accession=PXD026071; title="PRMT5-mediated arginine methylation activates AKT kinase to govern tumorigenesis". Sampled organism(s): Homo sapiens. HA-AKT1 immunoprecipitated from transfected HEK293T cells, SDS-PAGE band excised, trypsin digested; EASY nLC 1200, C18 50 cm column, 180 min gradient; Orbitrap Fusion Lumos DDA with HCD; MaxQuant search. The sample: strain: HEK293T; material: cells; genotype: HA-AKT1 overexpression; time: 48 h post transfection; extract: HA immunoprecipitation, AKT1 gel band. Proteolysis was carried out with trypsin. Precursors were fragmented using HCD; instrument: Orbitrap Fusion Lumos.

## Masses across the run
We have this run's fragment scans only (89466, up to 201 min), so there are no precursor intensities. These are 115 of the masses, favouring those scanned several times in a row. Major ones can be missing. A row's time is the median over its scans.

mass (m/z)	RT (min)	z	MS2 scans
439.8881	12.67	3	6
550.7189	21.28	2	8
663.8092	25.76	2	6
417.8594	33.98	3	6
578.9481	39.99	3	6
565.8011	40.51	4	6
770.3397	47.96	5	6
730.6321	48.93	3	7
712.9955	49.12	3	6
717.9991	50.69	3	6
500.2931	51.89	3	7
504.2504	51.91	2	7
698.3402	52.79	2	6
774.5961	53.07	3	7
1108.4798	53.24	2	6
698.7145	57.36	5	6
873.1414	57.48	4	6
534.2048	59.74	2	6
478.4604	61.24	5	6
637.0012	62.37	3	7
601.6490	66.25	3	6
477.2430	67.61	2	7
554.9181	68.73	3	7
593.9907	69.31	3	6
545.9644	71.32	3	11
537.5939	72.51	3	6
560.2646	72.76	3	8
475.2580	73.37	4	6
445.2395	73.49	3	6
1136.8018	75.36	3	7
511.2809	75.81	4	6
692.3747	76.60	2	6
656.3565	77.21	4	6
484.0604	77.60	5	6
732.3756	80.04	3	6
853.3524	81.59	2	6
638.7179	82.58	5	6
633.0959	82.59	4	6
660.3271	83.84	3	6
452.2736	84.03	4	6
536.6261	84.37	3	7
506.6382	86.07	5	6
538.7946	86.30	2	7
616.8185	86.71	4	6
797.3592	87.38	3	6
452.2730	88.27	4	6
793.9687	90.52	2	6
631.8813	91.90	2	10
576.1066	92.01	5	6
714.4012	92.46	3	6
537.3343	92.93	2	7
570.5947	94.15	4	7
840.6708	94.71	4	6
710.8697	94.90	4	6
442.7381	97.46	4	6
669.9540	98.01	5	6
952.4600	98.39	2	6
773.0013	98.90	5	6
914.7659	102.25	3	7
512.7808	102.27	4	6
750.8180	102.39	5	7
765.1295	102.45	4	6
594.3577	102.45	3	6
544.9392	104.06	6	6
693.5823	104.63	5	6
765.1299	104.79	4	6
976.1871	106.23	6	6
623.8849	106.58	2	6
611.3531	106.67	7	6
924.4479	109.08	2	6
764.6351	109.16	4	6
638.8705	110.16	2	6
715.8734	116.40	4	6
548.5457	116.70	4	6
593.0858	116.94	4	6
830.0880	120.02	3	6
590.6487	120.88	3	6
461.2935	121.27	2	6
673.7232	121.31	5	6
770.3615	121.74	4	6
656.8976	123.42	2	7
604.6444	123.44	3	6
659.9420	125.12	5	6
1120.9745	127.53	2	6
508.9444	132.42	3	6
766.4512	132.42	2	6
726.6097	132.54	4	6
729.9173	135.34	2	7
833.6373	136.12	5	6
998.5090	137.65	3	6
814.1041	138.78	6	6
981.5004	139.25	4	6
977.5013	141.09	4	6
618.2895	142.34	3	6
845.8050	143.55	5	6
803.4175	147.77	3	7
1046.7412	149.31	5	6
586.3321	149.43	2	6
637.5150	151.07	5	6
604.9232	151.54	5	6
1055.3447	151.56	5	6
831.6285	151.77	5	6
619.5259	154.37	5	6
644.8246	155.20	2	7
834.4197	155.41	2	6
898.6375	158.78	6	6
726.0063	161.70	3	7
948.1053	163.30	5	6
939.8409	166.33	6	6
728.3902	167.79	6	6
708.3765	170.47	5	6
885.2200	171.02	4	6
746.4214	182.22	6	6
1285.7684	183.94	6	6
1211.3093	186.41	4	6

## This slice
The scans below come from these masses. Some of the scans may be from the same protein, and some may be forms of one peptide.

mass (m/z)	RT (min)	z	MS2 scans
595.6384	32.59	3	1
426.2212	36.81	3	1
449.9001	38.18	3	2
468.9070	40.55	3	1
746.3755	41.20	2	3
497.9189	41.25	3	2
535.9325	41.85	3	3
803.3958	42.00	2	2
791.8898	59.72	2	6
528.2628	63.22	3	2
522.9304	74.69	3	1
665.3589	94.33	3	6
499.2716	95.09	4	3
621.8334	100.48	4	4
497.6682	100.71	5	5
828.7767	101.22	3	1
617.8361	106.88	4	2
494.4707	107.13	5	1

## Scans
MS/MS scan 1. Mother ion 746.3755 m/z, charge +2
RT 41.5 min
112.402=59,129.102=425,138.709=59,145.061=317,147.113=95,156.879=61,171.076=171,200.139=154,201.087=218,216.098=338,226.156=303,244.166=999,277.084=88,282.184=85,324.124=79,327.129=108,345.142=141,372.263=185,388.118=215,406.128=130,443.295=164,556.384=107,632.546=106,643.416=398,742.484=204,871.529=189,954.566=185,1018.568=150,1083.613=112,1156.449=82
Peak identities: 147.11 = y1; 244.17 = y2; 372.26 = y3; 443.30 = y4; 556.38 = y5; 643.42 = y6; 742.48 = y7; 871.53 = y8; 1018.57 = y9; 145.06 = b2; 216.10 = b3; 345.14 = b4; 129.10 = y1-H2O; 226.16 = y2-H2O; 954.57 = y9-CH4SO; 1083.61 = y10-CH4SO; 327.13 = b4-H2O; 200.14 = AK internal; 201.09 = AE internal; 277.08 = EM[Oxidation] internal; 388.12 = EEM[Oxidation]-H2O internal; 406.13 = EEM[Oxidation] internal
Leading candidate: SGAEEM[Oxidation]EVSLAKPK - very strong
Source protein: RAC-alpha serine/threonine-protein kinase (AKT1, P31749)

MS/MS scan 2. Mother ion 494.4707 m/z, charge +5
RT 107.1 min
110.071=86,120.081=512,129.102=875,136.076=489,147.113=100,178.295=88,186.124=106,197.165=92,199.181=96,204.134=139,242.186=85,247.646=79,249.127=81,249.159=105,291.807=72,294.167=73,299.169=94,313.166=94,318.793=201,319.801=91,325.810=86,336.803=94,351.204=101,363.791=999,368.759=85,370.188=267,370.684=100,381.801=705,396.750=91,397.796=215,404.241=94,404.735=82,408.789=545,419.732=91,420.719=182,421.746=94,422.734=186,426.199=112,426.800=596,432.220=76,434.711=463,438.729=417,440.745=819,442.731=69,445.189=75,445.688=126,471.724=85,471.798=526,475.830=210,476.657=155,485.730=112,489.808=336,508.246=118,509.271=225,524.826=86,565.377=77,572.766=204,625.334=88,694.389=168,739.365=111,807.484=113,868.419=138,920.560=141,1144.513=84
Peak identities: 147.11 = y1; 204.13 = y2; 351.20 = y3; 509.27 = y5; 694.39 = y7; 807.48 = y8; 404.24 = y8(2+); 920.56 = y9; 524.83 = y10(2+); 294.17 = b2; 247.65 = b4(2+); 625.33 = b5; 313.17 = b5(2+); 739.37 = b6; 370.19 = b6(2+); 868.42 = b7; 434.71 = b7(2+); 508.25 = b8(2+); 1144.51 = b9; 572.77 = b9(2+); 129.10 = y1-H2O; 186.12 = y2-H2O; 426.20 = b7-NH3(2+); 110.07 = H immonium; 120.08 = F immonium; 136.08 = Y immonium
Leading candidate: HRVTMNEFEYLKLLGKGTFGK - very strong
Source protein: RAC-alpha serine/threonine-protein kinase (AKT1, P31749)

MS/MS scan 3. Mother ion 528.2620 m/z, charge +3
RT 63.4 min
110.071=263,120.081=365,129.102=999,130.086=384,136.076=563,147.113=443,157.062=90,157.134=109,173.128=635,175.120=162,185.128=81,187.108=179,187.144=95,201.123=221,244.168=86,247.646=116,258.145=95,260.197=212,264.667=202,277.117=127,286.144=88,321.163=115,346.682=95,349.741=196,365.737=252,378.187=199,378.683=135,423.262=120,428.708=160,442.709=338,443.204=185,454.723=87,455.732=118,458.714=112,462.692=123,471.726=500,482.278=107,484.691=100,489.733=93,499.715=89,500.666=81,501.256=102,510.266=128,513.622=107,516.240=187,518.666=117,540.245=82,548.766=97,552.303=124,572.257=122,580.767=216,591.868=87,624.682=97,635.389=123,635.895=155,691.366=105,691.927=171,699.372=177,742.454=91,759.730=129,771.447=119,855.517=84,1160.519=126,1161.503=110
Peak identities: 147.11 = y1; 260.20 = y2; 423.26 = y3; 552.30 = y4; 699.37 = y5; 471.73 = y7(2+); 247.65 = b4(2+); 321.16 = b5(2+); 378.19 = b6(2+); 442.71 = b7(2+); 516.24 = b8(2+); 1160.52 = b9; 580.77 = b9(2+); 129.10 = y1-H2O; 130.09 = y1-NH3; 691.37 = b6-CH4SO; 110.07 = H immonium; 120.08 = F immonium; 136.08 = Y immonium
Leading candidate: HRVTM[Oxidation]NEFEYLK - very strong
Source protein: RAC-alpha serine/threonine-protein kinase (AKT1, P31749)

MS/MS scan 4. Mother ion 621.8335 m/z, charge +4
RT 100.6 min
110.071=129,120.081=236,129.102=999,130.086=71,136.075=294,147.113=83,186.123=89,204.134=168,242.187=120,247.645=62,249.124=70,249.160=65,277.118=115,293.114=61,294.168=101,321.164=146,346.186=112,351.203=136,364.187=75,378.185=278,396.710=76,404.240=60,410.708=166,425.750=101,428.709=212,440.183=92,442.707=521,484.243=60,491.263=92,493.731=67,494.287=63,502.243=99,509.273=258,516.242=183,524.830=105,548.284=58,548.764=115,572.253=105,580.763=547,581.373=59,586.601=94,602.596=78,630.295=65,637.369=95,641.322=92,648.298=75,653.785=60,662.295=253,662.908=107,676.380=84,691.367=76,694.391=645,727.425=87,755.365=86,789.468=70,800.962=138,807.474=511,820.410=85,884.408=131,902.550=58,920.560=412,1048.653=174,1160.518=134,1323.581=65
Compared with scan 2, this peptide measures about 15.99 Da heavier. Shared peaks include that scan's y2, y3, y5, y7, y8, y8(2+), y9 and y10(2+). Moved by the same mass, divided by the ion's charge: that scan's b5 to 641.32, b5(2+) to 321.16, b6 to 755.37, b6(2+) to 378.19, b7 to 884.41.
Peak identities: 147.11 = y1; 204.13 = y2; 351.20 = y3; 509.27 = y5; 637.37 = y6; 694.39 = y7; 807.47 = y8; 404.24 = y8(2+); 920.56 = y9; 1048.65 = y10; 524.83 = y10(2+); 581.37 = y11(2+); 662.91 = y12(2+); 727.43 = y13(2+); 800.96 = y14(2+); 294.17 = b2; 494.29 = b4; 247.65 = b4(2+); 641.32 = b5; 321.16 = b5(2+); 755.37 = b6; 378.19 = b6(2+); 884.41 = b7; 442.71 = b7(2+); 516.24 = b8(2+); 1160.52 = b9; 580.76 = b9(2+); 1323.58 = b10; 662.30 = b10(2+); 129.10 = y1-H2O; 130.09 = y1-NH3; 186.12 = y2-H2O; 491.26 = y5-H2O; 676.38 = y7-H2O; 789.47 = y8-H2O; 902.55 = y9-H2O; 691.37 = b6-CH4SO; 820.41 = b7-CH4SO; 572.25 = b9-NH3(2+); 653.79 = b10-NH3(2+); 242.19 = LK internal; 249.12 = TF internal; 277.12 = EF internal; 293.11 = EY internal; 440.18 = FEY internal; 110.07 = H immonium; 120.08 = F immonium; 136.08 = Y immonium
Leading candidate: HRVTM[Oxidation]NEFEYLKLLGKGTFGK - very strong
Source protein: RAC-alpha serine/threonine-protein kinase (AKT1, P31749)

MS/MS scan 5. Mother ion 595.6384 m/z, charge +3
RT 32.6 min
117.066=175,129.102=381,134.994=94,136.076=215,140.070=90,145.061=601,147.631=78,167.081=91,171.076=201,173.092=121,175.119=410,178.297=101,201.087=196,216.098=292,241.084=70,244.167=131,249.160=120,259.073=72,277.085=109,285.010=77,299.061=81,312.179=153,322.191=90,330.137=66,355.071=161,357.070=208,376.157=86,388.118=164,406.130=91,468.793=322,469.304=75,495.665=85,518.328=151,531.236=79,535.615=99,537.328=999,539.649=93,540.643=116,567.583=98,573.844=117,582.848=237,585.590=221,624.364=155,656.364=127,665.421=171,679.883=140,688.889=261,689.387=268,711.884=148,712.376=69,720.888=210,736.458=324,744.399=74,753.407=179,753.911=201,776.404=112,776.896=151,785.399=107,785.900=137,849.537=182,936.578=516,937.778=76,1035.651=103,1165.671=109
Against scan 1, the neutral mass is about 293.16 Da heavier. The peaks in common include scan 1's b2 and b3. Shifted by that mass: scan 1's y2 to 537.33 (y4 here), y3 to 665.42 (y5 here), y4 to 736.46 (y6 here), y5 to 849.54 (y7 here), y6 to 936.58 (y8 here).
Peak identities: 175.12 = y1; 312.18 = y2; 537.33 = y4; 665.42 = y5; 736.46 = y6; 849.54 = y7; 936.58 = y8; 468.79 = y8(2+); 1035.65 = y9; 518.33 = y9(2+); 582.85 = y10(2+); 656.36 = y11(2+); 720.89 = y12(2+); 785.40 = y13(2+); 145.06 = b2; 216.10 = b3; 573.84 = y10-H2O(2+); 624.36 = y11-CH4SO(2+); 688.89 = y12-CH4SO(2+); 711.88 = y12-H2O(2+); 712.38 = y12-NH3(2+); 753.41 = y13-CH4SO(2+); 776.40 = y13-H2O(2+); 776.90 = y13-NH3(2+); 117.07 = a2; 173.09 = AE-CO internal; 201.09 = AE internal; 259.07 = EM[Oxidation]-H2O internal; 277.09 = EM[Oxidation] internal; 376.16 = M[Oxidation]EV internal; 388.12 = EEM[Oxidation]-H2O internal; 406.13 = EEM[Oxidation] internal; 689.39 = y12-CH4SO(2+) 13C; 753.91 = y13-CH4SO(2+) 13C; 785.90 = y13(2+) 13C
Leading candidate: SGAEEM[Oxidation]EVSLAKPKHR - very strong
Source protein: RAC-alpha serine/threonine-protein kinase (AKT1, P31749)

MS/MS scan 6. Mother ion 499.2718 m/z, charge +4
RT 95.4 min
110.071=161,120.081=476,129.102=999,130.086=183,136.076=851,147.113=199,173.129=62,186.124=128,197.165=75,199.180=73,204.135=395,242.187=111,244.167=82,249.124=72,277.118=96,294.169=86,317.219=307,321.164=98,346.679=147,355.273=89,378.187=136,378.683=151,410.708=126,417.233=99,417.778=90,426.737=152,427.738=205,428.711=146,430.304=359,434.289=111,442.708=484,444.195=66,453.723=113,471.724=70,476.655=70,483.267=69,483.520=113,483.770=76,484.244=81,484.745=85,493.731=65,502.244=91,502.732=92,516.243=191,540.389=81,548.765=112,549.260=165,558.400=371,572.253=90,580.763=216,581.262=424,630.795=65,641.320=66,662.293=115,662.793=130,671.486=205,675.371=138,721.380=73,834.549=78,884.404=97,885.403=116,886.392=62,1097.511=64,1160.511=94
Compared with scan 3, this peptide measures about 411.29 Da heavier. The peaks in common include scan 3's b5(2+), b6(2+), b7(2+), b8(2+), b9, b9(2+) and y1. Moved by the same mass: that scan's y2 to 671.49 (y6 here), y3 to 834.55 (y7 here).
Peak identities: 147.11 = y1; 204.14 = y2; 317.22 = y3; 430.30 = y4; 558.40 = y5; 671.49 = y6; 834.55 = y7; 417.78 = y7(2+); 294.17 = b2; 641.32 = b5; 321.16 = b5(2+); 378.19 = b6(2+); 884.40 = b7; 442.71 = b7(2+); 516.24 = b8(2+); 1160.51 = b9; 580.76 = b9(2+); 662.29 = b10(2+); 129.10 = y1-H2O; 130.09 = y1-NH3; 186.12 = y2-H2O; 572.25 = b9-NH3(2+); 483.27 = prec-CH4SO(4+); 242.19 = LK internal; 249.12 = EF-CO internal; 277.12 = EF internal; 355.27 = LKL internal; 110.07 = H immonium; 120.08 = F immonium; 136.08 = Y immonium; 483.52 = prec-CH4SO(4+) 13C; 483.77 = prec-CH4SO(4+) 13C2; 662.79 = b10(2+) 13C
Leading candidate: HRVTM[Oxidation]NEFEYLKLLGK - very strong
Source protein: RAC-alpha serine/threonine-protein kinase (AKT1, P31749)

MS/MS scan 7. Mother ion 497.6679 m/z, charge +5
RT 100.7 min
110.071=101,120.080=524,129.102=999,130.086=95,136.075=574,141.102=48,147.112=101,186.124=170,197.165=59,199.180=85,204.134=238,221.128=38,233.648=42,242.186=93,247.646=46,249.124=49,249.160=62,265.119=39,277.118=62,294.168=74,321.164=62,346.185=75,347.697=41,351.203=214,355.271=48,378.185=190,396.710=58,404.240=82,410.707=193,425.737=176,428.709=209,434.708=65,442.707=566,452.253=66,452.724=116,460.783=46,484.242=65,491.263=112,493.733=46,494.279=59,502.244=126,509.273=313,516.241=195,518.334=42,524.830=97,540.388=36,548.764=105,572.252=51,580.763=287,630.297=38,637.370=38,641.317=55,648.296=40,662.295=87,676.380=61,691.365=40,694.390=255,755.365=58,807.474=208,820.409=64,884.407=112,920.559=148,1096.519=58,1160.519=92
Same neutral mass as scan 4, in a different charge state and at about the same time. The peaks in common include scan 4's y3, y5, y6, y7, y8, y8(2+), y9 and y10(2+).
Peak identities: 147.11 = y1; 204.13 = y2; 351.20 = y3; 452.25 = y4; 509.27 = y5; 637.37 = y6; 694.39 = y7; 347.70 = y7(2+); 807.47 = y8; 404.24 = y8(2+); 920.56 = y9; 460.78 = y9(2+); 524.83 = y10(2+); 294.17 = b2; 494.28 = b4; 247.65 = b4(2+); 641.32 = b5; 321.16 = b5(2+); 755.37 = b6; 378.19 = b6(2+); 884.41 = b7; 442.71 = b7(2+); 516.24 = b8(2+); 1160.52 = b9; 580.76 = b9(2+); 662.30 = b10(2+); 129.10 = y1-H2O; 130.09 = y1-NH3; 186.12 = y2-H2O; 491.26 = y5-H2O; 676.38 = y7-H2O; 691.37 = b6-CH4SO; 820.41 = b7-CH4SO; 1096.52 = b9-CH4SO; 572.25 = b9-NH3(2+); 221.13 = TF-CO internal; 242.19 = LK internal; 249.12 = TF internal; 277.12 = EF internal; 355.27 = LKL internal; 518.33 = YLKL internal; 110.07 = H immonium; 120.08 = F immonium; 136.08 = Y immonium
Leading candidate: HRVTM[Oxidation]NEFEYLKLLGKGTFGK - very strong
Source protein: RAC-alpha serine/threonine-protein kinase (AKT1, P31749)

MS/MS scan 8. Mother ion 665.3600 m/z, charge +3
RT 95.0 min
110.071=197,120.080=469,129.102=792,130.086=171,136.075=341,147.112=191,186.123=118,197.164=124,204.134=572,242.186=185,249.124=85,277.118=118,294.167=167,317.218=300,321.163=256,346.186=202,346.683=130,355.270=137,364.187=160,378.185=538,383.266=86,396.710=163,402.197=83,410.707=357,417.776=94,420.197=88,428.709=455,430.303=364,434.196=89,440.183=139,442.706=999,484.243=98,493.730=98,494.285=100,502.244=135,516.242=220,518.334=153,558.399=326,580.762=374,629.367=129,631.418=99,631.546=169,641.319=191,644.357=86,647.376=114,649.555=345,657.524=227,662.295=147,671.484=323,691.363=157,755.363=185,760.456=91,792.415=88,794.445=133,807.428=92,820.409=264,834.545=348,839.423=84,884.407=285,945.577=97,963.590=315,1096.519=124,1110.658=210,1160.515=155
The same neutral mass as scan 6, in a different charge state and at about the same time. Shared peaks include that scan's y1, y2, y3, y4, y5, y6, y7 and y7(2+).
Peak identities: 147.11 = y1; 204.13 = y2; 317.22 = y3; 430.30 = y4; 558.40 = y5; 671.48 = y6; 834.55 = y7; 417.78 = y7(2+); 963.59 = y8; 1110.66 = y9; 294.17 = b2; 494.29 = b4; 641.32 = b5; 321.16 = b5(2+); 755.36 = b6; 378.19 = b6(2+); 884.41 = b7; 442.71 = b7(2+); 516.24 = b8(2+); 1160.52 = b9; 580.76 = b9(2+); 662.30 = b10(2+); 839.42 = b13(2+); 129.10 = y1-H2O; 130.09 = y1-NH3; 186.12 = y2-H2O; 945.58 = y8-H2O; 792.42 = y13-H2O(2+); 691.36 = b6-CH4SO; 820.41 = b7-CH4SO; 434.20 = b7-NH3(2+); 1096.52 = b9-CH4SO; 242.19 = LK internal; 249.12 = EF-CO internal; 277.12 = EF internal; 355.27 = LKL internal; 440.18 = FEY internal; 518.33 = YLKL internal; 110.07 = H immonium; 120.08 = F immonium; 136.08 = Y immonium
Leading candidate: HRVTM[Oxidation]NEFEYLKLLGK - very strong
Source protein: RAC-alpha serine/threonine-protein kinase (AKT1, P31749)

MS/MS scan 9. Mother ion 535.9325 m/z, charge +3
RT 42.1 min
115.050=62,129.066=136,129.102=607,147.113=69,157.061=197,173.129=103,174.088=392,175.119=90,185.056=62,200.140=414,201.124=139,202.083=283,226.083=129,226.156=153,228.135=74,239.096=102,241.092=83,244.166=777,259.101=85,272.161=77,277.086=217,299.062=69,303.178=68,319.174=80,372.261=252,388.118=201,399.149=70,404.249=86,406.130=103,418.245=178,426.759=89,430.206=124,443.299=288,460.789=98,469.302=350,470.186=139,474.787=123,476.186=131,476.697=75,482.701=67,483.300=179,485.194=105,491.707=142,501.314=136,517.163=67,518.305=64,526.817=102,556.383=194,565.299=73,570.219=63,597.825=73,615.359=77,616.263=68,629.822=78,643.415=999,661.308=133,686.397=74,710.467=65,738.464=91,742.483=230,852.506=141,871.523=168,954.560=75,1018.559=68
Relative to scan 1, this peptide measures about 114.04 Da heavier. Shared peaks include scan 1's y2, y3, y4, y5, y6, y7, y8 and y9. Shifted by that mass: that scan's b2 to 259.10 (b3 here).
Peak identities: 147.11 = y1; 244.17 = y2; 372.26 = y3; 443.30 = y4; 556.38 = y5; 643.42 = y6; 742.48 = y7; 871.52 = y8; 1018.56 = y9; 202.08 = b2; 259.10 = b3; 129.10 = y1-H2O; 226.16 = y2-H2O; 954.56 = y9-CH4SO; 565.30 = y10-H2O(2+); 629.82 = y11-H2O(2+); 185.06 = b2-NH3; 241.09 = b3-H2O; 570.22 = b6-H2O; 174.09 = a2; 129.07 = GA internal; 173.13 = SL-CO internal; 200.14 = AK internal; 201.12 = SL internal; 272.16 = SLA internal; 277.09 = EM[Oxidation] internal; 388.12 = EEM[Oxidation]-H2O internal; 406.13 = EEM[Oxidation] internal
Leading candidate: NSGAEEM[Oxidation]EVSLAKPK - very strong
Source protein: RAC-alpha serine/threonine-protein kinase (AKT1, P31749)

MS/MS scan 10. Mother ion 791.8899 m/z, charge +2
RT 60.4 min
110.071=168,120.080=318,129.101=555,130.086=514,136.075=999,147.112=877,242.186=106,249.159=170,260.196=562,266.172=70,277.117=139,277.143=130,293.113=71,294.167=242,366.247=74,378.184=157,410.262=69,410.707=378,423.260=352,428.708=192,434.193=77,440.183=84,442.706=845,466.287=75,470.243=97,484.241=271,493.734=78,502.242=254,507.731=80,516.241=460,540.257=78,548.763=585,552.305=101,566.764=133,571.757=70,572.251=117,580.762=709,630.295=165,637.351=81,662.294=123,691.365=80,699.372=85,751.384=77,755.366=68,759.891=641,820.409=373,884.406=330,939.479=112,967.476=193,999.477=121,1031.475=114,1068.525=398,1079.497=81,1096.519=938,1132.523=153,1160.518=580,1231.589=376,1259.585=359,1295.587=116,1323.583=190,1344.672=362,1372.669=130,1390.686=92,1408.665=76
Same neutral mass as scan 3, at another charge, but 3 min earlier. Recurring here: that scan's b8(2+), b9, b9(2+), y1, y2, y3, y4 and y5.
Peak identities: 147.11 = y1; 260.20 = y2; 423.26 = y3; 552.31 = y4; 699.37 = y5; 294.17 = b2; 755.37 = b6; 378.18 = b6(2+); 884.41 = b7; 442.71 = b7(2+); 1031.48 = b8; 516.24 = b8(2+); 1160.52 = b9; 580.76 = b9(2+); 1323.58 = b10; 662.29 = b10(2+); 129.10 = y1-H2O; 130.09 = y1-NH3; 242.19 = y2-H2O; 277.14 = b2-NH3; 691.37 = b6-CH4SO; 820.41 = b7-CH4SO; 434.19 = b7-NH3(2+); 967.48 = b8-CH4SO; 507.73 = b8-NH3(2+); 1096.52 = b9-CH4SO; 571.76 = b9-H2O(2+); 572.25 = b9-NH3(2+); 1259.59 = b10-CH4SO; 1372.67 = b11-CH4SO; 266.17 = a2; 1132.52 = a9; 1295.59 = a10; 759.89 = prec-CH4SO(2+); 277.12 = EF internal; 293.11 = EY internal; 440.18 = FEY internal; 110.07 = H immonium; 120.08 = F immonium; 136.08 = Y immonium
Leading candidate: HRVTM[Oxidation]NEFEYLK - very strong
Source protein: RAC-alpha serine/threonine-protein kinase (AKT1, P31749)

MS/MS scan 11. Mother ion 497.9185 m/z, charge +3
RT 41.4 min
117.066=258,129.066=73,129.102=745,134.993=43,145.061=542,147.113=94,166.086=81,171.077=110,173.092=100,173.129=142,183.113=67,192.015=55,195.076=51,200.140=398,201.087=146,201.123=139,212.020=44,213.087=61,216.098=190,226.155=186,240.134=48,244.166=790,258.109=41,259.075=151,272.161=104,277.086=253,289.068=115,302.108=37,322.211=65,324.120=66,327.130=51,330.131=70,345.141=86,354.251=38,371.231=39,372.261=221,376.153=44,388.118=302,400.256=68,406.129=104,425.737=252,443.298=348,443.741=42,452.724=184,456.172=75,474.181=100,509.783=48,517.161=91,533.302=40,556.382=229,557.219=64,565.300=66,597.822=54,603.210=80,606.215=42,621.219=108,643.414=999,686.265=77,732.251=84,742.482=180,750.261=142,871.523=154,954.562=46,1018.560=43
Same neutral mass as scan 1, at another charge and at about the same time. Recurring here: scan 1's y2, y3, y4, y5, y6, y7, y8 and y9.
Peak identities: 147.11 = y1; 244.17 = y2; 372.26 = y3; 443.30 = y4; 556.38 = y5; 643.41 = y6; 322.21 = y6(2+); 742.48 = y7; 871.52 = y8; 1018.56 = y9; 509.78 = y9(2+); 145.06 = b2; 216.10 = b3; 345.14 = b4; 474.18 = b5; 621.22 = b6; 750.26 = b7; 129.10 = y1-H2O; 226.16 = y2-H2O; 354.25 = y3-H2O; 954.56 = y9-CH4SO; 565.30 = y10-H2O(2+); 327.13 = b4-H2O; 456.17 = b5-H2O; 557.22 = b6-CH4SO; 603.21 = b6-H2O; 686.27 = b7-CH4SO; 732.25 = b7-H2O; 117.07 = a2; 129.07 = GA internal; 173.09 = AE-CO internal; 173.13 = SL-CO internal; 183.11 = SL-H2O internal; 200.14 = AK internal; 201.09 = AE internal; 201.12 = SL internal; 258.11 = GAE internal; 259.08 = EM[Oxidation]-H2O internal; 272.16 = SLA internal; 277.09 = EM[Oxidation] internal; 330.13 = AEE internal; 371.23 = VSLA internal; 376.15 = M[Oxidation]EV internal; 388.12 = EEM[Oxidation]-H2O internal; 400.26 = SLAK internal; 406.13 = EEM[Oxidation] internal
Leading candidate: SGAEEM[Oxidation]EVSLAKPK - very strong
Source protein: RAC-alpha serine/threonine-protein kinase (AKT1, P31749)

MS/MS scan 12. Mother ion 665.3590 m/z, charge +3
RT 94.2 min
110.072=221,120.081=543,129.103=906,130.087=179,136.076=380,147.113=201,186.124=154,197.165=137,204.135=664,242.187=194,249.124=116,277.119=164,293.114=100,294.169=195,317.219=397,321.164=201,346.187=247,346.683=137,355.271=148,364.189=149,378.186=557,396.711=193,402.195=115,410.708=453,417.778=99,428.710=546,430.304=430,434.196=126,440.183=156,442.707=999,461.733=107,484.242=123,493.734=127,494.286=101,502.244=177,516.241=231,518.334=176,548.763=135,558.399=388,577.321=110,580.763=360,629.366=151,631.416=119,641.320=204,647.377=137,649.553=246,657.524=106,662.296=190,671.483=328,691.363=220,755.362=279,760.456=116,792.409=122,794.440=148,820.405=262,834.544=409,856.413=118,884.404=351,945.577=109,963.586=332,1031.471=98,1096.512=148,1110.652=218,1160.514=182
Same neutral mass as scan 6, at another charge. Shared peaks include that scan's y1, y2, y3, y4, y5, y6, y7 and y7(2+).
Peak identities: 147.11 = y1; 204.14 = y2; 317.22 = y3; 430.30 = y4; 558.40 = y5; 671.48 = y6; 834.54 = y7; 417.78 = y7(2+); 963.59 = y8; 1110.65 = y9; 294.17 = b2; 494.29 = b4; 641.32 = b5; 321.16 = b5(2+); 755.36 = b6; 378.19 = b6(2+); 884.40 = b7; 442.71 = b7(2+); 1031.47 = b8; 516.24 = b8(2+); 1160.51 = b9; 580.76 = b9(2+); 662.30 = b10(2+); 129.10 = y1-H2O; 130.09 = y1-NH3; 186.12 = y2-H2O; 945.58 = y8-H2O; 792.41 = y13-H2O(2+); 577.32 = b5-CH4SO; 691.36 = b6-CH4SO; 820.41 = b7-CH4SO; 434.20 = b7-NH3(2+); 856.41 = a7; 242.19 = LK internal; 249.12 = EF-CO internal; 277.12 = EF internal; 293.11 = EY internal; 355.27 = LKL internal; 440.18 = FEY internal; 518.33 = YLKL internal; 110.07 = H immonium; 120.08 = F immonium; 136.08 = Y immonium
Leading candidate: HRVTM[Oxidation]NEFEYLKLLGK - very strong
Source protein: RAC-alpha serine/threonine-protein kinase (AKT1, P31749)

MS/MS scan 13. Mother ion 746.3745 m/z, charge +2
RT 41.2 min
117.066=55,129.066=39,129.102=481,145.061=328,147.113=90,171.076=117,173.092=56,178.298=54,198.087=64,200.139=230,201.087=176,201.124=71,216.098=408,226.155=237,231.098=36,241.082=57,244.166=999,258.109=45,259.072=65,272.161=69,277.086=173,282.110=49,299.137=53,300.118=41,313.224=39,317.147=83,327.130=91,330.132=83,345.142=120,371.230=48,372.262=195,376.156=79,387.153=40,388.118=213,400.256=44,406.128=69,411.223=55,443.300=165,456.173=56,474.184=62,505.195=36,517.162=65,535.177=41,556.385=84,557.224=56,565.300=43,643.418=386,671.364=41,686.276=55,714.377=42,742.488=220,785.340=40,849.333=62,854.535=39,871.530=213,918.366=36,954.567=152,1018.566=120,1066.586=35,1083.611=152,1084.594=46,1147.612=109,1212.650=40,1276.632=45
The same neutral mass as scan 11, at another charge and at about the same time. The peaks in common include scan 11's y2, y3, y4, y5, y6, y7, y8 and y9.
Peak identities: 147.11 = y1; 244.17 = y2; 372.26 = y3; 443.30 = y4; 556.39 = y5; 643.42 = y6; 742.49 = y7; 871.53 = y8; 1018.57 = y9; 1147.61 = y10; 1276.63 = y11; 145.06 = b2; 216.10 = b3; 345.14 = b4; 474.18 = b5; 849.33 = b8; 129.10 = y1-H2O; 226.16 = y2-H2O; 954.57 = y9-CH4SO; 1083.61 = y10-CH4SO; 565.30 = y10-H2O(2+); 1212.65 = y11-CH4SO; 198.09 = b3-H2O; 327.13 = b4-H2O; 456.17 = b5-H2O; 557.22 = b6-CH4SO; 785.34 = b8-CH4SO; 918.37 = b9-H2O; 117.07 = a2; 317.15 = a4; 714.38 = prec-CH4SO(2+); 129.07 = GA internal; 173.09 = AE-CO internal; 200.14 = AK internal; 201.09 = AE internal; 201.12 = SL internal; 258.11 = GAE internal; 272.16 = SLA internal; 277.09 = EM[Oxidation] internal; 313.22 = LAK internal; 330.13 = AEE internal; 371.23 = VSLA internal; 376.16 = M[Oxidation]EV internal; 387.15 = GAEE internal; 388.12 = EEM[Oxidation]-H2O internal; 400.26 = SLAK internal; 406.13 = EEM[Oxidation] internal; 505.20 = EM[Oxidation]EV internal
Leading candidate: SGAEEM[Oxidation]EVSLAKPK - very strong
Source protein: RAC-alpha serine/threonine-protein kinase (AKT1, P31749)

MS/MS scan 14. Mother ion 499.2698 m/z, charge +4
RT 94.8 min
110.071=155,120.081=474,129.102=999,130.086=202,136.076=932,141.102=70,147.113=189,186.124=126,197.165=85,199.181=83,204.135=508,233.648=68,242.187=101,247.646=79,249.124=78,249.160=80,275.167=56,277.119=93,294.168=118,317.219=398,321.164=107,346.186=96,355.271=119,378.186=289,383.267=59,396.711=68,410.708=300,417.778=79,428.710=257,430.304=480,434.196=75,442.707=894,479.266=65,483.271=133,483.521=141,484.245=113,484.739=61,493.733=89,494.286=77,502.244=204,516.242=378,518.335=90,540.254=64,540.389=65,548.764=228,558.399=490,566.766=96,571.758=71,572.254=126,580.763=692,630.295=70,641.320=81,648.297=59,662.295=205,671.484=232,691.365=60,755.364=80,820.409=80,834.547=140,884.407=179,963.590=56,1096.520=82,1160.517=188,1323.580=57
Same neutral mass as scan 12, at another charge. Recurring here: that scan's y2, y3, y4, y5, y6, y7, y7(2+) and y8.
Peak identities: 147.11 = y1; 204.14 = y2; 317.22 = y3; 430.30 = y4; 558.40 = y5; 671.48 = y6; 834.55 = y7; 417.78 = y7(2+); 963.59 = y8; 294.17 = b2; 494.29 = b4; 247.65 = b4(2+); 641.32 = b5; 321.16 = b5(2+); 755.36 = b6; 378.19 = b6(2+); 884.41 = b7; 442.71 = b7(2+); 516.24 = b8(2+); 1160.52 = b9; 580.76 = b9(2+); 1323.58 = b10; 662.30 = b10(2+); 129.10 = y1-H2O; 130.09 = y1-NH3; 186.12 = y2-H2O; 691.37 = b6-CH4SO; 820.41 = b7-CH4SO; 434.20 = b7-NH3(2+); 1096.52 = b9-CH4SO; 571.76 = b9-H2O(2+); 572.25 = b9-NH3(2+); 483.27 = prec-CH4SO(4+); 242.19 = LK internal; 249.12 = EF-CO internal; 277.12 = EF internal; 355.27 = LKL internal; 518.34 = YLKL internal; 110.07 = H immonium; 120.08 = F immonium; 136.08 = Y immonium; 483.52 = prec-CH4SO(4+) 13C
Leading candidate: HRVTM[Oxidation]NEFEYLKLLGK - very strong
Source protein: RAC-alpha serine/threonine-protein kinase (AKT1, P31749)

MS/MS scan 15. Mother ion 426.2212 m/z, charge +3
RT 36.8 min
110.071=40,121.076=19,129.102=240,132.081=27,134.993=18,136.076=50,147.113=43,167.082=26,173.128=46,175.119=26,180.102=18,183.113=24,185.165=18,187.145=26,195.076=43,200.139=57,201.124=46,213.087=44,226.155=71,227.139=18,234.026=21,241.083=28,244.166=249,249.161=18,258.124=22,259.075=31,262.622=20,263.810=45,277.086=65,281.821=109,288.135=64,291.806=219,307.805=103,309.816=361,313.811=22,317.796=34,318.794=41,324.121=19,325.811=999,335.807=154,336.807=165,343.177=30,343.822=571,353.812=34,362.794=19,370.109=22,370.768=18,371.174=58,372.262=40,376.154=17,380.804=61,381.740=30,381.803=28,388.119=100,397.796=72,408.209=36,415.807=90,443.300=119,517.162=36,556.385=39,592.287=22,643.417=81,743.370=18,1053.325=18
Compared with scan 11, this peptide measures about 215.09 Da lighter. Recurring here: scan 11's y1, y2, y3, y4, y5 and y6.
Peak identities: 147.11 = y1; 244.17 = y2; 372.26 = y3; 443.30 = y4; 556.39 = y5; 643.42 = y6; 129.10 = y1-H2O; 226.16 = y2-H2O; 227.14 = y2-NH3; 241.08 = b2-H2O; 388.12 = b3-H2O; 517.16 = b4-H2O
Leading candidate: EEM[Oxidation]EVSLAKPK - strong
Source protein: RAC-alpha serine/threonine-protein kinase (AKT1, P31749)

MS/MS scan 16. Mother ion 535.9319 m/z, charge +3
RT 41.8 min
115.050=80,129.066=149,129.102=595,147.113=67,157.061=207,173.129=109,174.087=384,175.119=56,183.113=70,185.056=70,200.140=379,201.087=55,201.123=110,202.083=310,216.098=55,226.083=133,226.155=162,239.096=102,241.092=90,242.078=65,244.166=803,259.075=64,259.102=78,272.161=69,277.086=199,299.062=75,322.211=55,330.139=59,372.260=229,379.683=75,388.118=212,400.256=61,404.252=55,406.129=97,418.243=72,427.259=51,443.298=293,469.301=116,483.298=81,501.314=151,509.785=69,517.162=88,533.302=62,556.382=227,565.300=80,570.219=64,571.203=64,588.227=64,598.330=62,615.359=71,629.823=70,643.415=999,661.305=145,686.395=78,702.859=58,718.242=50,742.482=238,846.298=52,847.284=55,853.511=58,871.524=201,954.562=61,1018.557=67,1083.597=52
The same precursor as scan 9 and at about the same time. Recurring here: scan 9's y2, y3, y4, y5, y6, y7, y8 and y9.
Peak identities: 147.11 = y1; 244.17 = y2; 372.26 = y3; 443.30 = y4; 556.38 = y5; 643.42 = y6; 322.21 = y6(2+); 742.48 = y7; 871.52 = y8; 1018.56 = y9; 509.79 = y9(2+); 702.86 = y13(2+); 202.08 = b2; 259.10 = b3; 330.14 = b4; 588.23 = b6; 129.10 = y1-H2O; 226.16 = y2-H2O; 853.51 = y8-H2O; 427.26 = y8-H2O(2+); 954.56 = y9-CH4SO; 565.30 = y10-H2O(2+); 629.82 = y11-H2O(2+); 185.06 = b2-NH3; 241.09 = b3-H2O; 242.08 = b3-NH3; 570.22 = b6-H2O; 571.20 = b6-NH3; 718.24 = b7-NH3; 846.30 = b8-H2O; 847.28 = b8-NH3; 174.09 = a2; 129.07 = GA internal; 173.13 = SL-CO internal; 183.11 = SL-H2O internal; 200.14 = AK internal; 201.09 = AE internal; 201.12 = SL internal; 216.10 = SGA internal; 259.08 = EM[Oxidation]-H2O internal; 272.16 = SLA internal; 277.09 = EM[Oxidation] internal; 388.12 = EEM[Oxidation]-H2O internal; 400.26 = SLAK internal; 406.13 = EEM[Oxidation] internal
Leading candidate: NSGAEEM[Oxidation]EVSLAKPK - very strong
Source protein: RAC-alpha serine/threonine-protein kinase (AKT1, P31749)

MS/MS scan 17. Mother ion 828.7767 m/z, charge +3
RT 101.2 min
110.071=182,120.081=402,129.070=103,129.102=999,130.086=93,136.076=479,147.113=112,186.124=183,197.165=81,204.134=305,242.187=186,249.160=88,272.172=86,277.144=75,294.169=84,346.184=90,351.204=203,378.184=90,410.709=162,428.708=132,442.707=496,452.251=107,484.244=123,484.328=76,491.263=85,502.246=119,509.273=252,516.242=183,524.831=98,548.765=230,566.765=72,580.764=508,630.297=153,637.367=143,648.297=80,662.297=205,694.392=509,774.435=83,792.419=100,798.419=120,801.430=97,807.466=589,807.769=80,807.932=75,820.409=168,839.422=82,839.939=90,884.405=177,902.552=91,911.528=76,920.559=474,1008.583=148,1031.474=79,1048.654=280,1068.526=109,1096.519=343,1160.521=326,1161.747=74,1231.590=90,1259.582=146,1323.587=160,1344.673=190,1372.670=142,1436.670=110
Same neutral mass as scan 4, at another charge. Recurring here: scan 4's y3, y5, y6, y7, y8, y9, y10 and y10(2+).
Peak identities: 147.11 = y1; 204.13 = y2; 351.20 = y3; 452.25 = y4; 509.27 = y5; 637.37 = y6; 694.39 = y7; 807.47 = y8; 920.56 = y9; 1048.65 = y10; 524.83 = y10(2+); 1161.75 = y11; 294.17 = b2; 378.18 = b6(2+); 884.41 = b7; 442.71 = b7(2+); 1031.47 = b8; 516.24 = b8(2+); 1160.52 = b9; 580.76 = b9(2+); 1323.59 = b10; 662.30 = b10(2+); 1436.67 = b11; 839.42 = b13(2+); 129.10 = y1-H2O; 130.09 = y1-NH3; 186.12 = y2-H2O; 491.26 = y5-H2O; 902.55 = y9-H2O; 277.14 = b2-NH3; 820.41 = b7-CH4SO; 1096.52 = b9-CH4SO; 1259.58 = b10-CH4SO; 1372.67 = b11-CH4SO; 242.19 = LK internal; 110.07 = H immonium; 120.08 = F immonium; 136.08 = Y immonium
Leading candidate: HRVTM[Oxidation]NEFEYLKLLGKGTFGK - very strong
Source protein: RAC-alpha serine/threonine-protein kinase (AKT1, P31749)

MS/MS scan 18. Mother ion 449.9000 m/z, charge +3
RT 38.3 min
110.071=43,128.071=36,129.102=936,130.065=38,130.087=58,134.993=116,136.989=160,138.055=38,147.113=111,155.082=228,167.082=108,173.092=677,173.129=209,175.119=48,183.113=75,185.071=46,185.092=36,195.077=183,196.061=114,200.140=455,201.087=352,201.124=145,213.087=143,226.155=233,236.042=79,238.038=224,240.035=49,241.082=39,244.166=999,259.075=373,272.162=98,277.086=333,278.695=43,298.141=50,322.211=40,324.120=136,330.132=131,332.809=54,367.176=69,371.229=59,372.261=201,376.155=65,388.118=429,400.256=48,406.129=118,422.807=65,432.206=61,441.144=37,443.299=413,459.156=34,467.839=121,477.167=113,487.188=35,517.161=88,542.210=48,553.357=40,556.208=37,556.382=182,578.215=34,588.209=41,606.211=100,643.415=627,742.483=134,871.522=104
Against scan 15, the neutral mass is about 71.04 Da heavier. Shared peaks include scan 15's y1, y2, y3, y4, y5 and y6.
Peak identities: 147.11 = y1; 244.17 = y2; 372.26 = y3; 443.30 = y4; 556.38 = y5; 278.70 = y5(2+); 643.42 = y6; 322.21 = y6(2+); 742.48 = y7; 871.52 = y8; 201.09 = b2; 330.13 = b3; 477.17 = b4; 606.21 = b5; 129.10 = y1-H2O; 130.09 = y1-NH3; 226.16 = y2-H2O; 459.16 = b4-H2O; 542.21 = b5-CH4SO; 173.09 = a2; 578.22 = a5; 173.13 = SL-CO internal; 183.11 = SL-H2O internal; 200.14 = AK internal; 201.12 = SL internal; 259.08 = EM[Oxidation]-H2O internal; 272.16 = SLA internal; 277.09 = EM[Oxidation] internal; 371.23 = VSLA internal; 376.16 = M[Oxidation]EV internal; 388.12 = EEM[Oxidation]-H2O internal; 400.26 = SLAK internal; 406.13 = EEM[Oxidation] internal
Leading candidate: AEEM[Oxidation]EVSLAKPK - very strong
Source protein: RAC-alpha serine/threonine-protein kinase (AKT1, P31749)

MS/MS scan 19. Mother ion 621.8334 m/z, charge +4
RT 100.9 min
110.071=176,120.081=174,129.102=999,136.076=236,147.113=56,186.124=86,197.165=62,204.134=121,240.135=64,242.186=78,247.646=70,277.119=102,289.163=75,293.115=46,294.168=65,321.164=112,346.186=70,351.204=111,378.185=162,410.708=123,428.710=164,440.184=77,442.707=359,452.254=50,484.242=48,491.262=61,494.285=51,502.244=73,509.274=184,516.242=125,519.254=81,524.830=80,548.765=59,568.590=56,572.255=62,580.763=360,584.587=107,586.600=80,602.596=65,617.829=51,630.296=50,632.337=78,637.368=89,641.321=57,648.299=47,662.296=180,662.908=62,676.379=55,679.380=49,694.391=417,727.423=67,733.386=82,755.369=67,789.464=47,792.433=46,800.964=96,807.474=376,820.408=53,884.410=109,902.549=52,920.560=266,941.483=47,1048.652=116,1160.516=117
Same precursor as scan 4 and at about the same time. The peaks in common include scan 4's y7, y8, y9, y10, y10(2+), y12(2+), y13(2+) and y14(2+).
Peak identities: 147.11 = y1; 204.13 = y2; 351.20 = y3; 452.25 = y4; 509.27 = y5; 637.37 = y6; 694.39 = y7; 807.47 = y8; 920.56 = y9; 1048.65 = y10; 524.83 = y10(2+); 662.91 = y12(2+); 727.42 = y13(2+); 800.96 = y14(2+); 294.17 = b2; 494.29 = b4; 247.65 = b4(2+); 641.32 = b5; 321.16 = b5(2+); 755.37 = b6; 378.19 = b6(2+); 884.41 = b7; 442.71 = b7(2+); 516.24 = b8(2+); 1160.52 = b9; 580.76 = b9(2+); 662.30 = b10(2+); 129.10 = y1-H2O; 186.12 = y2-H2O; 491.26 = y5-H2O; 676.38 = y7-H2O; 789.46 = y8-H2O; 902.55 = y9-H2O; 820.41 = b7-CH4SO; 572.26 = b9-NH3(2+); 242.19 = LK internal; 277.12 = EF internal; 293.12 = EY internal; 440.18 = FEY internal; 110.07 = H immonium; 120.08 = F immonium; 136.08 = Y immonium
Leading candidate: HRVTM[Oxidation]NEFEYLKLLGKGTFGK - very strong
Source protein: RAC-alpha serine/threonine-protein kinase (AKT1, P31749)

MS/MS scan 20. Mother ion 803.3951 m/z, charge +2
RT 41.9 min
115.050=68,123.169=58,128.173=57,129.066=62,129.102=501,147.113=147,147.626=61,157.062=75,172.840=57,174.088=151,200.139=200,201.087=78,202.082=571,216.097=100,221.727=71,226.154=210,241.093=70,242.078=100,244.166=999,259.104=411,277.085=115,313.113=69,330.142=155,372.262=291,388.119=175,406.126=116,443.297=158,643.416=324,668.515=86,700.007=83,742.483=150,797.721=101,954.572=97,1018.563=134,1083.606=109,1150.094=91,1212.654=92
Same neutral mass as scan 9, at another charge and at about the same time. Shared peaks include scan 9's b3, y1, y2, y3, y4, y6, y7 and y9.
Peak identities: 147.11 = y1; 244.17 = y2; 372.26 = y3; 443.30 = y4; 643.42 = y6; 742.48 = y7; 1018.56 = y9; 202.08 = b2; 259.10 = b3; 330.14 = b4; 129.10 = y1-H2O; 226.15 = y2-H2O; 1083.61 = y10-CH4SO; 1212.65 = y11-CH4SO; 241.09 = b3-H2O; 242.08 = b3-NH3; 313.11 = b4-NH3; 174.09 = a2; 129.07 = GA internal; 200.14 = AK internal; 201.09 = AE internal; 216.10 = SGA internal; 277.09 = EM[Oxidation] internal; 388.12 = EEM[Oxidation]-H2O internal; 406.13 = EEM[Oxidation] internal
Leading candidate: NSGAEEM[Oxidation]EVSLAKPK - very strong
Source protein: RAC-alpha serine/threonine-protein kinase (AKT1, P31749)

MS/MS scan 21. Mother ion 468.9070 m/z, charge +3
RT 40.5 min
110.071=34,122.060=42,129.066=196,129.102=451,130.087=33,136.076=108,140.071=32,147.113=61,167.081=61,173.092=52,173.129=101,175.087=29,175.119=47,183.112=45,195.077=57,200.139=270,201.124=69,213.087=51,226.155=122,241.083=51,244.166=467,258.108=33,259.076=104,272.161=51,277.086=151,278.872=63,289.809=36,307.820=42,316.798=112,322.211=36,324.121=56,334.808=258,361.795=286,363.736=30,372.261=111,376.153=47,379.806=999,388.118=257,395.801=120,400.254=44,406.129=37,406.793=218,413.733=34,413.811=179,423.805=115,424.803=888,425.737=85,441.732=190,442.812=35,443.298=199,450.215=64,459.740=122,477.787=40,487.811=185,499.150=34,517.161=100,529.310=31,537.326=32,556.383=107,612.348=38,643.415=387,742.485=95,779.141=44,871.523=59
Against scan 18, this peptide measures about 57.02 Da heavier. Shared peaks include that scan's y2, y3, y4, y5, y6, y6(2+), y7 and y8. Shifted by that mass: scan 18's b2 to 258.11 (b3 here).
Peak identities: 147.11 = y1; 244.17 = y2; 372.26 = y3; 443.30 = y4; 556.38 = y5; 643.42 = y6; 322.21 = y6(2+); 742.49 = y7; 871.52 = y8; 129.07 = b2; 258.11 = b3; 129.10 = y1-H2O; 130.09 = y1-NH3; 226.16 = y2-H2O; 272.16 = SLA internal; 376.15 = M[Oxidation]EV internal; 388.12 = EEM[Oxidation]-H2O internal; 400.25 = SLAK internal; 406.13 = EEM[Oxidation] internal
Leading candidate: GAEEM[Oxidation]EVSLAKPK - very strong
Source protein: RAC-alpha serine/threonine-protein kinase (AKT1, P31749)

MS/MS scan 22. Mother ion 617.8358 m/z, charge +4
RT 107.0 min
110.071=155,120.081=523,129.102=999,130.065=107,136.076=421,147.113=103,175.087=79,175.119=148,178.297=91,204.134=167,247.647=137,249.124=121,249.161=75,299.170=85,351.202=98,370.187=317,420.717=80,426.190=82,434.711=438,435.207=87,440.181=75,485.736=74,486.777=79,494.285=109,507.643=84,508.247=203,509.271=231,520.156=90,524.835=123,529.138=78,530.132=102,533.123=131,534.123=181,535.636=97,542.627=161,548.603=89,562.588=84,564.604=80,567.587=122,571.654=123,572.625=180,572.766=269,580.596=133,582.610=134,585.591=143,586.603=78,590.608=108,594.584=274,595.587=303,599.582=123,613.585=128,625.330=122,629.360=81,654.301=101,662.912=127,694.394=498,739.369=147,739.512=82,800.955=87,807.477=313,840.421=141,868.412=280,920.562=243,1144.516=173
Same neutral mass as scan 2, at another charge and at about the same time. Recurring here: scan 2's y1, y2, y3, y5, y7, y8, y9 and y10(2+).
Peak identities: 147.11 = y1; 204.13 = y2; 351.20 = y3; 509.27 = y5; 694.39 = y7; 807.48 = y8; 920.56 = y9; 524.84 = y10(2+); 662.91 = y12(2+); 800.96 = y14(2+); 494.29 = b4; 247.65 = b4(2+); 625.33 = b5; 739.37 = b6; 370.19 = b6(2+); 868.41 = b7; 434.71 = b7(2+); 508.25 = b8(2+); 1144.52 = b9; 572.77 = b9(2+); 654.30 = b10(2+); 129.10 = y1-H2O; 426.19 = b7-NH3(2+); 840.42 = a7; 613.59 = prec-NH3(4+); 249.12 = TF internal; 440.18 = FEY internal; 110.07 = H immonium; 120.08 = F immonium; 136.08 = Y immonium
Leading candidate: HRVTMNEFEYLKLLGKGTFGK - very strong
Source protein: RAC-alpha serine/threonine-protein kinase (AKT1, P31749)

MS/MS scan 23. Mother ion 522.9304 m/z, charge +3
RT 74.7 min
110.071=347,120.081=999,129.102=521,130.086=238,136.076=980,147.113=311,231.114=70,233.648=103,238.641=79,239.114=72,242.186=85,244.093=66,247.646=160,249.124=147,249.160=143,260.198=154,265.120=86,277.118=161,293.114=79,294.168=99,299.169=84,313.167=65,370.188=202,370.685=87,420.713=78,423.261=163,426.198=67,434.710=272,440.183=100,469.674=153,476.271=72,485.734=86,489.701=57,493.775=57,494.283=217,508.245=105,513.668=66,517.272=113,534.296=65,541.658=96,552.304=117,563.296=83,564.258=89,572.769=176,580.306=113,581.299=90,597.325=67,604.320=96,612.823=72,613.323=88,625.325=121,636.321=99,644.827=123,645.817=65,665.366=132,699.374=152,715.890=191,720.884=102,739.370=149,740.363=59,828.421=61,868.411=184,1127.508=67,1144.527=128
Relative to scan 3, this peptide measures about 15.99 Da lighter. Recurring here: scan 3's b4(2+), y1, y2, y3, y4 and y5. Moved by the same mass, divided by the ion's charge: scan 3's b5(2+) to 313.17, b6(2+) to 370.19, b7(2+) to 434.71, b8(2+) to 508.25, b9 to 1144.53.
Peak identities: 147.11 = y1; 260.20 = y2; 423.26 = y3; 552.30 = y4; 699.37 = y5; 828.42 = y6; 294.17 = b2; 494.28 = b4; 247.65 = b4(2+); 625.33 = b5; 313.17 = b5(2+); 739.37 = b6; 370.19 = b6(2+); 868.41 = b7; 434.71 = b7(2+); 508.25 = b8(2+); 1144.53 = b9; 572.77 = b9(2+); 129.10 = y1-H2O; 130.09 = y1-NH3; 242.19 = y2-H2O; 534.30 = y4-H2O; 476.27 = b4-H2O; 238.64 = b4-H2O(2+); 426.20 = b7-NH3(2+); 1127.51 = b9-NH3; 564.26 = b9-NH3(2+); 244.09 = NE internal; 249.12 = EF-CO internal; 265.12 = EY-CO internal; 277.12 = EF internal; 293.11 = EY internal; 440.18 = FEY internal; 110.07 = H immonium; 120.08 = F immonium; 136.08 = Y immonium
Leading candidate: HRVTMNEFEYLK - very strong
Source protein: RAC-alpha serine/threonine-protein kinase (AKT1, P31749)

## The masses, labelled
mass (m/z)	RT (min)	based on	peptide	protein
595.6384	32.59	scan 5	SGAEEM[Oxidation]EVSLAKPKHR	AKT1
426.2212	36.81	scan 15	EEM[Oxidation]EVSLAKPK	AKT1
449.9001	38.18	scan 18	AEEM[Oxidation]EVSLAKPK	AKT1
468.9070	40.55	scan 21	GAEEM[Oxidation]EVSLAKPK	AKT1
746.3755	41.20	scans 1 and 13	SGAEEM[Oxidation]EVSLAKPK	AKT1
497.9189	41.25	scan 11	SGAEEM[Oxidation]EVSLAKPK	AKT1
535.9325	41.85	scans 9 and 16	NSGAEEM[Oxidation]EVSLAKPK	AKT1
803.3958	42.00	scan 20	NSGAEEM[Oxidation]EVSLAKPK	AKT1
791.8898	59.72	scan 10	HRVTM[Oxidation]NEFEYLK	AKT1
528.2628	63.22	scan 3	HRVTM[Oxidation]NEFEYLK	AKT1
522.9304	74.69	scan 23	HRVTMNEFEYLK	AKT1
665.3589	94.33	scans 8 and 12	HRVTM[Oxidation]NEFEYLKLLGK	AKT1
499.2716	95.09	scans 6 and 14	HRVTM[Oxidation]NEFEYLKLLGK	AKT1
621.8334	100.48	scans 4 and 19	HRVTM[Oxidation]NEFEYLKLLGKGTFGK	AKT1
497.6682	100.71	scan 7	HRVTM[Oxidation]NEFEYLKLLGKGTFGK	AKT1
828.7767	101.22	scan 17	HRVTM[Oxidation]NEFEYLKLLGKGTFGK	AKT1
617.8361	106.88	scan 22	HRVTMNEFEYLKLLGKGTFGK	AKT1
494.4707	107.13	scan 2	HRVTMNEFEYLKLLGKGTFGK	AKT1

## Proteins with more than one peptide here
- Scans 1, 2, 3, 4, 5, 6, 7, 8, 9, 10, 11, 12, 13, 14, 15, 16, 17, 18, 19, 20, 21, 22 and 23: 9 peptides of RAC-alpha serine/threonine-protein kinase (AKT1, P31749). These scans cover residues 128-163 of its 480 residues.